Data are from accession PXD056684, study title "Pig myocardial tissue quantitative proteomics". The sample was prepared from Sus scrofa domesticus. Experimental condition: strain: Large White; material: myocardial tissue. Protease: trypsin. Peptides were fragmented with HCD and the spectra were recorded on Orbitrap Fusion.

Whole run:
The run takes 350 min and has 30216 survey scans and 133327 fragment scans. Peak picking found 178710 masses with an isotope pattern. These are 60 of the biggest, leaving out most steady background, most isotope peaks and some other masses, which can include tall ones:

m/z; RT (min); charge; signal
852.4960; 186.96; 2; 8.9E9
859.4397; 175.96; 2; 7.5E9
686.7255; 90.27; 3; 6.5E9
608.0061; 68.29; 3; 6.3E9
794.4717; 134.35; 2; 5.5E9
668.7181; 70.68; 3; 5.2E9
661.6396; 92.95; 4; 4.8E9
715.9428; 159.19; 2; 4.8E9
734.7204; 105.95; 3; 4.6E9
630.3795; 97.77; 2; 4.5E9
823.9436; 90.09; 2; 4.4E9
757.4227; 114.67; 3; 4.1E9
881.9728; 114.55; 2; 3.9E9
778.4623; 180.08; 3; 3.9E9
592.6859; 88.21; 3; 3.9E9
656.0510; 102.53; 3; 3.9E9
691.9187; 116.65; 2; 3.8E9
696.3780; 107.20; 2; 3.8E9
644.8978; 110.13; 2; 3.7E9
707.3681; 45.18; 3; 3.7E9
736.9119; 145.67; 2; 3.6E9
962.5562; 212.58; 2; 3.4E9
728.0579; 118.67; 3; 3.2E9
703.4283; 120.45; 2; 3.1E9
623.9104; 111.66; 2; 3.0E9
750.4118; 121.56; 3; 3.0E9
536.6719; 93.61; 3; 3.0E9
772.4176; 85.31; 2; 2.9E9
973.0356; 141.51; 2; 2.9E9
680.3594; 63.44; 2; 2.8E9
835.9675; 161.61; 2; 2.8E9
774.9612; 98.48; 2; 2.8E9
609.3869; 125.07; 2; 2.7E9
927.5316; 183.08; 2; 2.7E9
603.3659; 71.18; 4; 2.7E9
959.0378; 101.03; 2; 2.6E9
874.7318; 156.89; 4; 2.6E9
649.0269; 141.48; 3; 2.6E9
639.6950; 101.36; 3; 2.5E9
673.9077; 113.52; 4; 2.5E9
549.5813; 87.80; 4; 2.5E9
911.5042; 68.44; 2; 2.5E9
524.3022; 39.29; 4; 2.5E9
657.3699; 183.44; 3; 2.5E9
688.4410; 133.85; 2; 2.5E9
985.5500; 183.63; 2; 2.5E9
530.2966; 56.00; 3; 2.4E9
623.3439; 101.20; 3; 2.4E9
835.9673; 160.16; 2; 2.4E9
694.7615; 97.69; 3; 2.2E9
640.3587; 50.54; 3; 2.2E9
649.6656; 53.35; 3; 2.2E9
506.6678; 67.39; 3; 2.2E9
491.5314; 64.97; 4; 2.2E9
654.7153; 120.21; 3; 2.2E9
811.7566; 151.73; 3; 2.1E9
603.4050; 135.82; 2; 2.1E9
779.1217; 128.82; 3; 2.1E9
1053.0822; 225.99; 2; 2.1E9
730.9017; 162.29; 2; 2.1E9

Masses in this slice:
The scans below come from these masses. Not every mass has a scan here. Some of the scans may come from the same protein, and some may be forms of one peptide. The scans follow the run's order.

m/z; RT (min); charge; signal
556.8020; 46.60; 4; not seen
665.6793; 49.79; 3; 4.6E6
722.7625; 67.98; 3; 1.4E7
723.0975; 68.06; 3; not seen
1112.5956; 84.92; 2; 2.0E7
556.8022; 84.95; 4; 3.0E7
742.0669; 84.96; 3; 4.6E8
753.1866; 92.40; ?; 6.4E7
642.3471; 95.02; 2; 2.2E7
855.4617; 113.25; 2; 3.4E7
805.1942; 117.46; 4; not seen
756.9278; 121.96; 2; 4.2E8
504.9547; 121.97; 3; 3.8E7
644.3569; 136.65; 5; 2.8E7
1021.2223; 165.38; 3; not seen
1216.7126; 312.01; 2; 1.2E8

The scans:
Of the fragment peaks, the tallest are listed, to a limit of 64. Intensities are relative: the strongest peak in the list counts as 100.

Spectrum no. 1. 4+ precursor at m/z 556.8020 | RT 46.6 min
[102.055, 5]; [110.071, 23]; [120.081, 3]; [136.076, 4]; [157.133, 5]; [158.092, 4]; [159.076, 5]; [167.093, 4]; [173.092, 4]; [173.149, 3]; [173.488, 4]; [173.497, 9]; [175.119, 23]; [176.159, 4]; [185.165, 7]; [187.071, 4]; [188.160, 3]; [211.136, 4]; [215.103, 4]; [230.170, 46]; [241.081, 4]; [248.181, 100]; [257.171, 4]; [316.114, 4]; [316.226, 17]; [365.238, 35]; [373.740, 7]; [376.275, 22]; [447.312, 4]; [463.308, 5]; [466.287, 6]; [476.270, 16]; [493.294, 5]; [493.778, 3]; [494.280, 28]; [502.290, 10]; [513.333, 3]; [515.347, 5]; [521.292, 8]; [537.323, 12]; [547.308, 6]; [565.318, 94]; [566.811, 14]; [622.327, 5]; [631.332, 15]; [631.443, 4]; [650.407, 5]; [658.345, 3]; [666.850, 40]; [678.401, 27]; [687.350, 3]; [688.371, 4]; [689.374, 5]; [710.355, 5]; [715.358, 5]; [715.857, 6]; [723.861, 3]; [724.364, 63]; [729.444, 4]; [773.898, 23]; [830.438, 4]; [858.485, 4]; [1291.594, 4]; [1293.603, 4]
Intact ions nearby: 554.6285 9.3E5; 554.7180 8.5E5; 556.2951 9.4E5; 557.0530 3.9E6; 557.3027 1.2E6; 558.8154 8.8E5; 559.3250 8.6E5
Interpreted peaks: y1 +R 175.119, y3 +VK(tmt) 631.443, y3++ 316.226, y4++ +D 373.740, y6++ +QE 502.290, y7++ +E 566.811, y8++ +E 631.332, y9++ +A 666.850, y10++ +D 724.364, y11++ +V 773.898, y12++ +L 830.438, b2 +(tmt)-YT 494.280, b3 +A 565.318, b4 +L 678.401, y1-NH3 158.092, y2-NH3 515.347, y4-NH3 729.444, y5-NH3 858.485, y6-NH3++ 493.778, y8-H2O++ 622.327, y10-H2O++ 715.358, y10-NH3++ 715.857, b2-H2O 476.270, b3-H2O 547.308, a1 365.238, a2 466.287, a3 537.323, a4 650.407, int DA-CO 159.076, int TA 173.092, int DA 187.071, int VD 215.103, int DAE 316.114, immonium E 102.055, immonium Y 136.076, intact tag 230.170
Ranked matches:
- (tmt)-YTALVDAEEQEDVK(tmt)R: near certain

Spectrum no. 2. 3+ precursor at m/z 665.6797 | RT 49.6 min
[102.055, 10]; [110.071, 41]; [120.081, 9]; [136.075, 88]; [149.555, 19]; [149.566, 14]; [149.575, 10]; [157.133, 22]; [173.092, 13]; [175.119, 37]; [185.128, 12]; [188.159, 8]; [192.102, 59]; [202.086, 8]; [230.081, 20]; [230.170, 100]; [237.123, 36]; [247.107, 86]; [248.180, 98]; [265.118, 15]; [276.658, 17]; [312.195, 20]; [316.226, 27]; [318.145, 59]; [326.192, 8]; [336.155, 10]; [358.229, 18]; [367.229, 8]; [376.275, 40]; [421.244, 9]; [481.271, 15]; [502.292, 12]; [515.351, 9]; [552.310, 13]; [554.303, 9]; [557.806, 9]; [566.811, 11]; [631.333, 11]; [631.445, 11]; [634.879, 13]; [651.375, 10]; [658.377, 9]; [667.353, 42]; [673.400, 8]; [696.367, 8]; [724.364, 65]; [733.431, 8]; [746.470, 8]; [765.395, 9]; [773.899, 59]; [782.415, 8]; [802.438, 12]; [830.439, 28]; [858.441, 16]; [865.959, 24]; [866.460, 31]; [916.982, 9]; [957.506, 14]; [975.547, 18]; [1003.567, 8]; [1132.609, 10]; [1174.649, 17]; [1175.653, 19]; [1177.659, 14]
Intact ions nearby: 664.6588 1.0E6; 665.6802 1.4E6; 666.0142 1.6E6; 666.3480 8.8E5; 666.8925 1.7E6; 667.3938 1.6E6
Compared with scan 1, this peptide measures about 229.16 Da lighter. The peaks in common include that scan's y3, y3++, y6++, y7++, y8++, y10++, y11++ and y12++. Moved by the same mass: that scan's b2 to 265.118, b3 to 336.155.
Interpreted peaks: y1 +R 175.119, y3 +VK(tmt) 631.445, y3++ 316.226, y4 +D 746.470, y6 +QE 1003.567, y6++ 502.292, y7 +E 1132.609, y7++ 566.811, y8++ +E 631.333, y10++ +DA 724.364, y11++ +V 773.899, y12++ +L 830.439, y13++ +A 865.959, b2 +YT 265.118, b3 +A 336.155, y2-NH3 515.351, y7-H2O++ 557.806, b2-H2O 247.107, b3-H2O 318.145, a2 237.123, int AL-CO 157.133, int TA 173.092, int AL 185.128, immonium E 102.055, immonium Y 136.075, intact tag 230.170, y13++ isotope 866.460
Ranked matches:
- YTALVDAEEQEDVK(tmt)R: near certain

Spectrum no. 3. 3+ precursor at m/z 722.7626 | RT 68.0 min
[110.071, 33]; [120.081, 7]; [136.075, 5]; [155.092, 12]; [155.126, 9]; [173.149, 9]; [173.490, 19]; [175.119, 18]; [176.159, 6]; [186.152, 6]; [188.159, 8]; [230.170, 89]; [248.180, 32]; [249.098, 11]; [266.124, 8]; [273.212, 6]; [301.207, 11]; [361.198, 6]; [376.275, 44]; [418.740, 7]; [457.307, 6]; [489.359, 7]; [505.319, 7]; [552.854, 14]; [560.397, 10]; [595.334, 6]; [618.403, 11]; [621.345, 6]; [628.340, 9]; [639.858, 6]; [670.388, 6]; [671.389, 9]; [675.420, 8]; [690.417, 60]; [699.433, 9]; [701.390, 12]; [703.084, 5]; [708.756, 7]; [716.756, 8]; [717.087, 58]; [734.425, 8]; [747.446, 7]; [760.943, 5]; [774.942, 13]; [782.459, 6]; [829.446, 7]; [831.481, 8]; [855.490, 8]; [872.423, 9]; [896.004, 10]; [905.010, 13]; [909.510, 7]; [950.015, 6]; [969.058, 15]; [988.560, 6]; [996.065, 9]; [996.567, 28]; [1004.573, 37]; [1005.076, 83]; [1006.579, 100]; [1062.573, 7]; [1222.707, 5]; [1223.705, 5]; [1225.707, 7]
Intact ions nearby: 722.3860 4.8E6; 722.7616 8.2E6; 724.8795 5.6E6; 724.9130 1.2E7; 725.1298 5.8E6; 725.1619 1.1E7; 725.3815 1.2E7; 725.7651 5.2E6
Interpreted peaks: y1 +K(tmt) 376.275, y2 +E 505.319, y3 +L 618.403, y4 +E 747.446, y5++ +K(tmt) 552.854, y8++ +AYE 734.425, y10++ +IE 855.490, b1 +(tmt)-A 301.207, b2 +R 457.307, b4 +IE 699.433, b7 +AYE 1062.573, b9++ +K(tmt)E 774.942, b10++ +L 831.481, b11++ +E 896.004, a1 273.212, prec-H2O+++ 716.756, prec-NH3+++ 717.087, immonium Y 136.075, intact tag 230.170
Ranked matches:
- (tmt)-ARIEAYEK(tmt)ELEK(tmt): near certain

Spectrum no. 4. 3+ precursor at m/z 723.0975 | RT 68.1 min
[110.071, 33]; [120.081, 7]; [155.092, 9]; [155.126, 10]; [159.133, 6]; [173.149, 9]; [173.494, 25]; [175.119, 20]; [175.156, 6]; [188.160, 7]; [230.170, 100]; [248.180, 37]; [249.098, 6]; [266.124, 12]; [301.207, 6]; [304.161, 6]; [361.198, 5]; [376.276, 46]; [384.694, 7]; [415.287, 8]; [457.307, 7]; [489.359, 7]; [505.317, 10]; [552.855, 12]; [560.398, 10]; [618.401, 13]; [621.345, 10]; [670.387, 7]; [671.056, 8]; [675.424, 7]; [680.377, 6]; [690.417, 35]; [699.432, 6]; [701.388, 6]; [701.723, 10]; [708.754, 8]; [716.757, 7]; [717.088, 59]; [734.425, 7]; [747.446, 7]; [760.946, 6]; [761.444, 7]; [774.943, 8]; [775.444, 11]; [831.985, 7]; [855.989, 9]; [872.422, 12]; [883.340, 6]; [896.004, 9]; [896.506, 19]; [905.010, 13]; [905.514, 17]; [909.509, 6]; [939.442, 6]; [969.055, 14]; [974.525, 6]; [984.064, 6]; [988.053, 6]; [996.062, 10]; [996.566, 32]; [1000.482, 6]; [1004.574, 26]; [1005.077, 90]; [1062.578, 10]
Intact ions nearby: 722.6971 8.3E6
Interpreted peaks: y1 +K(tmt) 376.276, y2 +E 505.317, y3 +L 618.401, y4 +E 747.446, y5++ +K(tmt) 552.855, y8++ +AYE 734.425, b1 +(tmt)-A 301.207, b2 +R 457.307, b4 +IE 699.432, b7 +AYE 1062.578, b9++ +K(tmt)E 774.943, b11++ +LE 896.004, prec-H2O+++ 716.757, prec-NH3+++ 717.088, intact tag 230.170, b9++ isotope 775.444, b11++ isotope 896.506
Ranked matches:
- (tmt)-ARIEAYEK(tmt)ELEK(tmt) picked at isotope +1: near certain

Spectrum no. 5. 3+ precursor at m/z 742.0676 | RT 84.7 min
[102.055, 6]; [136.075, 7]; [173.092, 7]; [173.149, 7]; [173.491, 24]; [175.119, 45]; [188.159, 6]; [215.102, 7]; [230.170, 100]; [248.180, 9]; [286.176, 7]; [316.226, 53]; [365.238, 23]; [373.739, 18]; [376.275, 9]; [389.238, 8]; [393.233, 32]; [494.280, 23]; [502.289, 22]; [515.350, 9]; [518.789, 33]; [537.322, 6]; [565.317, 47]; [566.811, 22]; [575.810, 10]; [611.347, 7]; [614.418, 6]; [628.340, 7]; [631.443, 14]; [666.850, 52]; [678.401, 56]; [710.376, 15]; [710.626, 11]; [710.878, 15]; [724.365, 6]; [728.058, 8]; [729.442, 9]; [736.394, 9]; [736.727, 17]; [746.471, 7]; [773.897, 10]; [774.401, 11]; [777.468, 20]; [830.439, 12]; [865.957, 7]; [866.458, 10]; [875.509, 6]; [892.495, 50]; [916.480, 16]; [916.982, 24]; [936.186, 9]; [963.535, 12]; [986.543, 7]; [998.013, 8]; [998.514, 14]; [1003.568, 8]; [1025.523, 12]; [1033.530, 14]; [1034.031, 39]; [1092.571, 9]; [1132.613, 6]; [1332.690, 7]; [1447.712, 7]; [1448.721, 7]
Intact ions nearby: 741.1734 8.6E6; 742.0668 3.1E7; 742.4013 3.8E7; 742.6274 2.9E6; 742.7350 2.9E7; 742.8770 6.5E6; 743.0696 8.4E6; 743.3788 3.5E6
The same neutral mass as scan 1, in a different charge state, but 38 min later. The peaks in common include that scan's y3++, y4++, y6++, y7++, y9++, y10++, y11++ and y12++.
Interpreted peaks: y1 +R 175.119, y3 +VK(tmt) 631.443, y3++ 316.226, y4 +D 746.471, y4++ 373.739, y5 +E 875.509, y6 +Q 1003.568, y6++ 502.289, y7 +E 1132.613, y7++ 566.811, y9 +AE 1332.690, y9++ 666.850, y10 +D 1447.712, y10++ 724.365, y11++ +V 773.897, y12++ +L 830.439, y13++ +A 865.957, y14++ +T 916.480, b1 +(tmt)-Y 393.233, b2 +T 494.280, b3 +A 565.317, b4 +L 678.401, b5 +V 777.468, b6 +D 892.495, b7 +A 963.535, b8 +E 1092.571, y2-NH3 515.350, y3-NH3 614.418, y4-NH3 729.442, y6-NH3 986.543, a1 365.238, a3 537.322, prec-NH3+++ 736.394, int TA 173.092, int VD 215.102, int TAL 286.176, immonium E 102.055, immonium Y 136.075, intact tag 230.170, prec-NH3+++ isotope 736.727, y11++ isotope 774.401, y13++ isotope 866.458, y14++ isotope 916.982, y10 isotope 1448.721
Ranked matches:
- (tmt)-YTALVDAEEQEDVK(tmt)R: near certain

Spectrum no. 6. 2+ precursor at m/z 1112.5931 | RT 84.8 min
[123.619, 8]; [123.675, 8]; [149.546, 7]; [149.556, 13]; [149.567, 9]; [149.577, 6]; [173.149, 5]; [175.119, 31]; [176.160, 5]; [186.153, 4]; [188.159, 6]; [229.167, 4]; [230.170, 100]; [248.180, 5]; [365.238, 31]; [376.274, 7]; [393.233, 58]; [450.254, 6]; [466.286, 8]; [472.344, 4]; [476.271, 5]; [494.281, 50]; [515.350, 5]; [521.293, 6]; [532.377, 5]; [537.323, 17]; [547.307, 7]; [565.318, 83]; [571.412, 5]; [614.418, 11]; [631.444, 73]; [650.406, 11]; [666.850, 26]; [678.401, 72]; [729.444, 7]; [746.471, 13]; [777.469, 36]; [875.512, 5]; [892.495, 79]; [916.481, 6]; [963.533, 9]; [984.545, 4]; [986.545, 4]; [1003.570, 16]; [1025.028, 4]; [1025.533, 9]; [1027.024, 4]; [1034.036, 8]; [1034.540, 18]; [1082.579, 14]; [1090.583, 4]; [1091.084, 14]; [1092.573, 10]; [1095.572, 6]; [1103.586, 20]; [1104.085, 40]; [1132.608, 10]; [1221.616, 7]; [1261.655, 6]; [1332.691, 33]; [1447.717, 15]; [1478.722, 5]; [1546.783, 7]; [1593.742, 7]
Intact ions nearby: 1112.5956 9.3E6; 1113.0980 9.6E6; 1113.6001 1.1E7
Same neutral mass as scan 1, at another charge, but 38 min later. Recurring here: that scan's b2, b3, b4, y1, y3 and y9++.
Interpreted peaks: y1 +R 175.119, y2 +K(tmt) 532.377, y3 +V 631.444, y4 +D 746.471, y5 +E 875.512, y6 +Q 1003.570, y7 +E 1132.608, y8 +E 1261.655, y9 +A 1332.691, y9++ 666.850, y10 +D 1447.717, y11 +V 1546.783, y14++ +TAL 916.481, b1 +(tmt)-Y 393.233, b2 +T 494.281, b3 +A 565.318, b4 +L 678.401, b5 +V 777.469, b6 +D 892.495, b7 +A 963.533, b8 +E 1092.573, b9 +E 1221.616, b11 +QE 1478.722, b12 +D 1593.742, b14++ +VK(tmt) 1025.533, y2-NH3 515.350, y3-NH3 614.418, y4-NH3 729.444, y6-NH3 986.545, b2-H2O 476.271, b3-H2O 547.307, a1 365.238, a2 466.286, a3 537.323, a4 650.406, prec-H2O++ 1103.586, prec-NH3++ 1104.085, intact tag 230.170
Ranked matches:
- (tmt)-YTALVDAEEQEDVK(tmt)R: near certain

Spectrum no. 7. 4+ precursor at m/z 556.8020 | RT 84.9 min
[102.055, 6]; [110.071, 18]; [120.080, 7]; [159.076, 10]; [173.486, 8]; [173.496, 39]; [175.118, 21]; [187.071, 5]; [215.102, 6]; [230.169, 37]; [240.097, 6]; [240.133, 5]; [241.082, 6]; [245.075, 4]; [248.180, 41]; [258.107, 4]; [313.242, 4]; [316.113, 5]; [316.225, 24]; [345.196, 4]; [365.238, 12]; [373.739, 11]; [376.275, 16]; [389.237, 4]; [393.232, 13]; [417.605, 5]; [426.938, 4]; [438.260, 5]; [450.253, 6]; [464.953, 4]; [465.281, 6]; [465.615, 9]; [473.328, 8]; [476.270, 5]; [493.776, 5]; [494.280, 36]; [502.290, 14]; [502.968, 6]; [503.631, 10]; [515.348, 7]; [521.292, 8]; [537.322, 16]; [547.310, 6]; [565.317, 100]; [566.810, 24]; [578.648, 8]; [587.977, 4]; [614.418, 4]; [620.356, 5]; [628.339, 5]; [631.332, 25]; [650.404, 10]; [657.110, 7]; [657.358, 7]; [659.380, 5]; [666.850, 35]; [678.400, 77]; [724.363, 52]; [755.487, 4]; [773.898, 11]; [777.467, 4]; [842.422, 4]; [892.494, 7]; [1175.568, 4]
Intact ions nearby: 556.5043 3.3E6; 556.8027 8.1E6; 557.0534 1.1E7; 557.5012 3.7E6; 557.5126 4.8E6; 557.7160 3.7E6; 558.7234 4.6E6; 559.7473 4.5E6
Same precursor as scan 1, but 38 min later. Shared peaks include scan 1's y3++, y4++, y6++, y7++, y8++, y9++, y10++ and y11++.
Interpreted peaks: y1 +R 175.118, y3++ +VK(tmt) 316.225, y4++ +D 373.739, y5++ +E 438.260, y6++ +Q 502.290, y7++ +E 566.810, y8++ +E 631.332, y9++ +A 666.850, y10++ +D 724.363, y11++ +V 773.898, b1 +(tmt)-Y 393.232, b2 +T 494.280, b3 +A 565.317, b4 +L 678.400, b5 +V 777.467, b6 +D 892.494, y2-NH3 515.348, y3-NH3 614.418, y6-NH3++ 493.776, b2-H2O 476.270, b3-H2O 547.310, a1 365.238, a3 537.322, a4 650.404, int DA-CO 159.076, int DA 187.071, int VD 215.102, int EQ-H2O 240.097, int ED 245.075, int EQ 258.107, int DAE 316.113, immonium E 102.055, intact tag 230.169
Ranked matches:
- (tmt)-YTALVDAEEQEDVK(tmt)R: near certain

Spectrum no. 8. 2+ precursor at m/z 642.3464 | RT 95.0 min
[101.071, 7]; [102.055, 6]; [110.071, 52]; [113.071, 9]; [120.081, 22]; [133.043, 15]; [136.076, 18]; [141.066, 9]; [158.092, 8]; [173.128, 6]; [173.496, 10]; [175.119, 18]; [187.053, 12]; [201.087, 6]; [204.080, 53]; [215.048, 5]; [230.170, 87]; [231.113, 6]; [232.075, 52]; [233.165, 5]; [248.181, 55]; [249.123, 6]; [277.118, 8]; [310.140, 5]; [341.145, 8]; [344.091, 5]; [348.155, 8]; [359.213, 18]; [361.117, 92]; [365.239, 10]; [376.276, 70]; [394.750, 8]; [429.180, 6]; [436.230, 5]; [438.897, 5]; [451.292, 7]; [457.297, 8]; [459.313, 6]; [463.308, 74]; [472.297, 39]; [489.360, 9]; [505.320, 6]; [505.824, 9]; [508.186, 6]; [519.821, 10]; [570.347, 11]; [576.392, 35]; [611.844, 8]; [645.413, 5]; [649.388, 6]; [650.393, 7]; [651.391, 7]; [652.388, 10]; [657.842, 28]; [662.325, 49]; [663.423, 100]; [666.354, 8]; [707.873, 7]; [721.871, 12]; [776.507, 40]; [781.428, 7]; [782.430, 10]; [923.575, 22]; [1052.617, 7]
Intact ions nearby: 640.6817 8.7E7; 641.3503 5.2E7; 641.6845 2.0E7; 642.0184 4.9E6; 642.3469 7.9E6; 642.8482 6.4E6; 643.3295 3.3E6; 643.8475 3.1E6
Interpreted peaks: y1 +K(tmt) 376.276, y2 +S 463.308, y3 +L 576.392, y4 +S 663.423, y5 +L 776.507, y6 +F 923.575, y7 +E 1052.617, b2 +C(cam)A 232.075, b3 +E 361.117, b4 +F 508.186, y4-H2O 645.413, a1 133.043, a2 204.080, int AE 201.087, int EF-CO 249.123, int EF 277.118, int AEF 348.155, immonium E 102.055, immonium F 120.081, intact tag 230.170
Ranked matches:
- C(cam)AEFLSLSK(tmt): near certain

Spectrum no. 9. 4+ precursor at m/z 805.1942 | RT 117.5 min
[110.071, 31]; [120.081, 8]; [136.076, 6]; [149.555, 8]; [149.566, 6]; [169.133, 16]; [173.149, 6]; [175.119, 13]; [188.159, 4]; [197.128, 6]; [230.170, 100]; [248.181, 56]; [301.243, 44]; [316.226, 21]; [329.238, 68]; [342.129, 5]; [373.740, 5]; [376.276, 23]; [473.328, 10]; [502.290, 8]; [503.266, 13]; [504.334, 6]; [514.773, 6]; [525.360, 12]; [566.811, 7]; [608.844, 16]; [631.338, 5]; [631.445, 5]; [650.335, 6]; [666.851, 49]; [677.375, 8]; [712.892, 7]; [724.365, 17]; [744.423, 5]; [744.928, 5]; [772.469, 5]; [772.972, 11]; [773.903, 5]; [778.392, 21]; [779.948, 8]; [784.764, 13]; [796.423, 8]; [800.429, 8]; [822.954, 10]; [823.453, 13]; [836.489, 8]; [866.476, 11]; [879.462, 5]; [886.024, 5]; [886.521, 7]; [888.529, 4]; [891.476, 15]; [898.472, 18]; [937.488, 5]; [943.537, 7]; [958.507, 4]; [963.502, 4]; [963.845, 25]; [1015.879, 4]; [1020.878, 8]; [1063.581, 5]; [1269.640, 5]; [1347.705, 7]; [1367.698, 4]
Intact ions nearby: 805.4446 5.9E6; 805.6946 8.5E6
Compared with scan 5, the neutral mass is about 993.57 Da heavier. Recurring here: scan 5's y3, y3++, y4++, y6++, y7++, y9++, y10++ and y11++.
Interpreted peaks: y1 +R 175.119, y3 +VK(tmt) 631.445, y3++ 316.226, y4++ +D 373.740, y6++ +QE 502.290, y7++ +E 566.811, y8++ +E 631.338, y9++ +A 666.851, y10++ +D 724.365, y11++ +V 773.903, y16+++ 784.764, y19+++ +PED 898.472, y21+++ +PV 963.845, b1 +(tmt)-V 329.238, b3 +PV 525.360, b6 +PED 866.476, b9++ +K(tmt)YT 744.423, b10++ +A 779.948, b11++ +L 836.489, b12++ +V 886.024, b13++ +D 943.537, a1 301.243, int PV-CO 169.133, int PV 197.128, int PED 342.129, int PEDK(tmt)YT 963.502, immonium Y 136.076, intact tag 230.170, b9++ isotope 744.928, b12++ isotope 886.521
Ranked matches:
- (tmt)-VPVPEDK(tmt)YTALVDAEEQEDVK(tmt)R: near certain

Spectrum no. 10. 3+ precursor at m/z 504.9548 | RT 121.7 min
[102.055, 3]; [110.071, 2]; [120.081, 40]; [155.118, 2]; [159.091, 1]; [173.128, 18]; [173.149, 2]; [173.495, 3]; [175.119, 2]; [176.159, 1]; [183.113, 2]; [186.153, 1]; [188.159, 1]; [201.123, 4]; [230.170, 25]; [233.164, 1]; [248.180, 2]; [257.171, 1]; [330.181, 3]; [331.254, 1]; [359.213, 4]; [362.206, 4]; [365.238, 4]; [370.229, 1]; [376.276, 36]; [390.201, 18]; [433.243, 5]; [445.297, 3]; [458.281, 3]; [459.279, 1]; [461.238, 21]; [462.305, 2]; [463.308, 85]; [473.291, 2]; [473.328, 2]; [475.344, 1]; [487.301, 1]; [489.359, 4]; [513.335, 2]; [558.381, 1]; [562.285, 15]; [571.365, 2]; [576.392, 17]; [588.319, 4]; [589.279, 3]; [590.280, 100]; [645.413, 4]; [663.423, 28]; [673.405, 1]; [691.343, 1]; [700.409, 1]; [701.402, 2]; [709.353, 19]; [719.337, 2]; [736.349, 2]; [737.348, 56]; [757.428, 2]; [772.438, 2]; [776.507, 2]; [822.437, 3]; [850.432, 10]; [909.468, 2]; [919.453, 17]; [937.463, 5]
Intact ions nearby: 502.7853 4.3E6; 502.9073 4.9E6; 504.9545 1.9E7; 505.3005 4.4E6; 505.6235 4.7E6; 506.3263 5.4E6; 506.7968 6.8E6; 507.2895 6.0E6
Relative to scan 8, this peptide measures about 229.16 Da heavier. The peaks in common include that scan's y1, y2, y3, y4 and y5. Shifted by that mass: scan 8's b2 to 461.238, b3 to 590.280, b4 to 737.348.
Interpreted peaks: y1 +K(tmt) 376.276, y2 +S 463.308, y3 +L 576.392, y4 +S 663.423, y5 +L 776.507, b1 +(tmt)-C(cam) 390.201, b2 +A 461.238, b3 +E 590.280, b4 +F 737.348, b5 +L 850.432, b6 +S 937.463, y2-H2O 445.297, y3-H2O 558.381, y4-H2O 645.413, b4-H2O 719.337, b6-H2O 919.453, a1 362.206, a2 433.243, a3 562.285, a4 709.353, a5 822.437, a6 909.468, int LS-CO 173.128, int LS-H2O 183.113, int LS 201.123, immonium E 102.055, immonium F 120.081, intact tag 230.170
Ranked matches:
- (tmt)-C(cam)AEFLSLSK(tmt): near certain

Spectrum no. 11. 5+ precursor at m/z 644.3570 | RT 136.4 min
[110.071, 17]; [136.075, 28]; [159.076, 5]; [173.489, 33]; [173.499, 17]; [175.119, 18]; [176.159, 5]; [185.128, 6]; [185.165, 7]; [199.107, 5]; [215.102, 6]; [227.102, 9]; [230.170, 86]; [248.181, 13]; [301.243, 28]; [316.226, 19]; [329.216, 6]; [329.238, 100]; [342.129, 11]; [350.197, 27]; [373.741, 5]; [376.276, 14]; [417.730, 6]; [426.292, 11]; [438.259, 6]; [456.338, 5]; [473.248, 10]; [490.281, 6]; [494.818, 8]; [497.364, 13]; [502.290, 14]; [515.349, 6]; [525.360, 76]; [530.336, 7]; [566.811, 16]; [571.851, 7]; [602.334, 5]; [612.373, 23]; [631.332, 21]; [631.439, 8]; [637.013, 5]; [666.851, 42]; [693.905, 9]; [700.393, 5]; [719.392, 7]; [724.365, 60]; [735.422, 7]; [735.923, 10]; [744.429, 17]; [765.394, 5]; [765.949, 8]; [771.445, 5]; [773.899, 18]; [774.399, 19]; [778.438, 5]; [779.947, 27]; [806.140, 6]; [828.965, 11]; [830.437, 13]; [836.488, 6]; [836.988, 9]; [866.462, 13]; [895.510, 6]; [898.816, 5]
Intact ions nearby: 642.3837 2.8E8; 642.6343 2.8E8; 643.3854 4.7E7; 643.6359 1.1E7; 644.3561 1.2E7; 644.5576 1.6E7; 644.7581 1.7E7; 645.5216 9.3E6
Same neutral mass as scan 9, at another charge, but 19 min later. The peaks in common include scan 9's y3++, y4++, y6++, y7++, y8++, y9++, y10++ and y11++.
Interpreted peaks: y1 +R 175.119, y3 +VK(tmt) 631.439, y3++ 316.226, y4++ +D 373.741, y5++ +E 438.259, y6++ +Q 502.290, y7++ +E 566.811, y8++ +E 631.332, y9++ +A 666.851, y10++ +D 724.365, y11++ +V 773.899, y12++ +L 830.437, b1 +(tmt)-V 329.238, b2 +P 426.292, b3 +V 525.360, b7++ 612.373, b8++ +Y 693.905, b9++ +T 744.429, b10++ +A 779.947, b11++ +L 836.488, y2-NH3 515.349, b9-H2O++ 735.422, a1 301.243, a3 497.364, int AL 185.128, int PE-CO 199.107, int VD 215.102, int PE 227.102, int PED 342.129, int EDK(tmt) 602.334, int EDK(tmt)Y 765.394, int PVPEDK(tmt) 895.510, immonium Y 136.075, intact tag 230.170, b9-H2O++ isotope 735.923, y11++ isotope 774.399, b11++ isotope 836.988
Ranked matches:
- (tmt)-VPVPEDK(tmt)YTALVDAEEQEDVK(tmt)R: near certain

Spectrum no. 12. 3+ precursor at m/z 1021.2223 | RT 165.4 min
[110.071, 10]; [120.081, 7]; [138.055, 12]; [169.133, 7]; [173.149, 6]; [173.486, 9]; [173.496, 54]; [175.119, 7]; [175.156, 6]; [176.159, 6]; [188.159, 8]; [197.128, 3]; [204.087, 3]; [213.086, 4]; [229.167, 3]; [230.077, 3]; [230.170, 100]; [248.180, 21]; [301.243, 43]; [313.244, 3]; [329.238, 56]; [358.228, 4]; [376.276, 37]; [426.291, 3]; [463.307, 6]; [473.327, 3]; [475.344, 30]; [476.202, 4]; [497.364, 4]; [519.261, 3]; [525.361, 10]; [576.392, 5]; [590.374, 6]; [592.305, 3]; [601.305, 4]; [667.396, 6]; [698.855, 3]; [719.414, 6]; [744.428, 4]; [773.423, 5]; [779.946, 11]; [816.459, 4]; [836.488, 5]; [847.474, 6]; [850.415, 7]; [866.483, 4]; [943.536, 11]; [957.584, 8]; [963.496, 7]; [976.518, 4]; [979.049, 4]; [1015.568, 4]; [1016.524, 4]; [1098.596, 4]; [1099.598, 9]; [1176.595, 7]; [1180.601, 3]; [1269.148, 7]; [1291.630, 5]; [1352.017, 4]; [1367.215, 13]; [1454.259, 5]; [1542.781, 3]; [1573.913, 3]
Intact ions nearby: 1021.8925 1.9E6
Relative to scan 9, this peptide measures about 156.10 Da lighter. Shared peaks include scan 9's b1, b3, b6, b9++, b10++, b11++ and b13++. Shifted by that mass: that scan's y3 to 475.344 (y2 here).
Interpreted peaks: y1 +K(tmt) 376.276, y2 +V 475.344, y3 +D 590.374, y4 +E 719.414, y5 +Q 847.474, y6 +E 976.518, y8 +AE 1176.595, y9 +D 1291.630, y15++ 1098.596, y18++ +PED 1269.148, y20++ +PV 1367.215, b1 +(tmt)-V 329.238, b2 +P 426.291, b3 +V 525.361, b6 +PED 866.483, b9++ +K(tmt)YT 744.428, b10++ +A 779.946, b11++ +L 836.488, b13++ +VD 943.536, b14++ +A 979.049, b16-NH3++ 1099.598, a1 301.243, a3 497.364, int PV-CO 169.133, int PV 197.128, int PEDK(tmt)YT 963.496, intact tag 230.170
Ranked matches:
- (tmt)-VPVPEDK(tmt)YTALVDAEEQEDVK(tmt): near certain

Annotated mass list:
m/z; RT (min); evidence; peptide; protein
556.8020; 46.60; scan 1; (tmt)-YTALVDAEEQEDVK(tmt)R; ATP5PD
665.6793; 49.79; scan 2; YTALVDAEEQEDVK(tmt)R; ATP5PD
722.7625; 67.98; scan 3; (tmt)-ARIEAYEK(tmt)ELEK(tmt); ATP5PD
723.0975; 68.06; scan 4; (tmt)-ARIEAYEK(tmt)ELEK(tmt) picked at isotope +1; ATP5PD
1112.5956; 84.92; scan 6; (tmt)-YTALVDAEEQEDVK(tmt)R; ATP5PD
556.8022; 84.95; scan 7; (tmt)-YTALVDAEEQEDVK(tmt)R; ATP5PD
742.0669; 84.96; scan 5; (tmt)-YTALVDAEEQEDVK(tmt)R; ATP5PD
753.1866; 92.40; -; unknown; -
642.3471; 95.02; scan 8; C(cam)AEFLSLSK(tmt); ATP5PD
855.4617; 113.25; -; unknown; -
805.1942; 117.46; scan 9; (tmt)-VPVPEDK(tmt)YTALVDAEEQEDVK(tmt)R; ATP5PD
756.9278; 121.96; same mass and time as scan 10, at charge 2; (tmt)-C(cam)AEFLSLSK(tmt); ATP5PD
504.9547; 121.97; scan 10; (tmt)-C(cam)AEFLSLSK(tmt); ATP5PD
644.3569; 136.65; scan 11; (tmt)-VPVPEDK(tmt)YTALVDAEEQEDVK(tmt)R; ATP5PD
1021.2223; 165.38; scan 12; (tmt)-VPVPEDK(tmt)YTALVDAEEQEDVK(tmt); ATP5PD
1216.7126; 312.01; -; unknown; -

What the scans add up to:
- Scans 1, 2, 3, 4, 5, 6, 7, 8, 9, 10, 11 and 12: 5 peptides of ATP synthase peripheral stalk subunit d, mitochondrial (ATP5PD, A0A8D0MU98). These scans cover residues 89-131 of its 171 residues.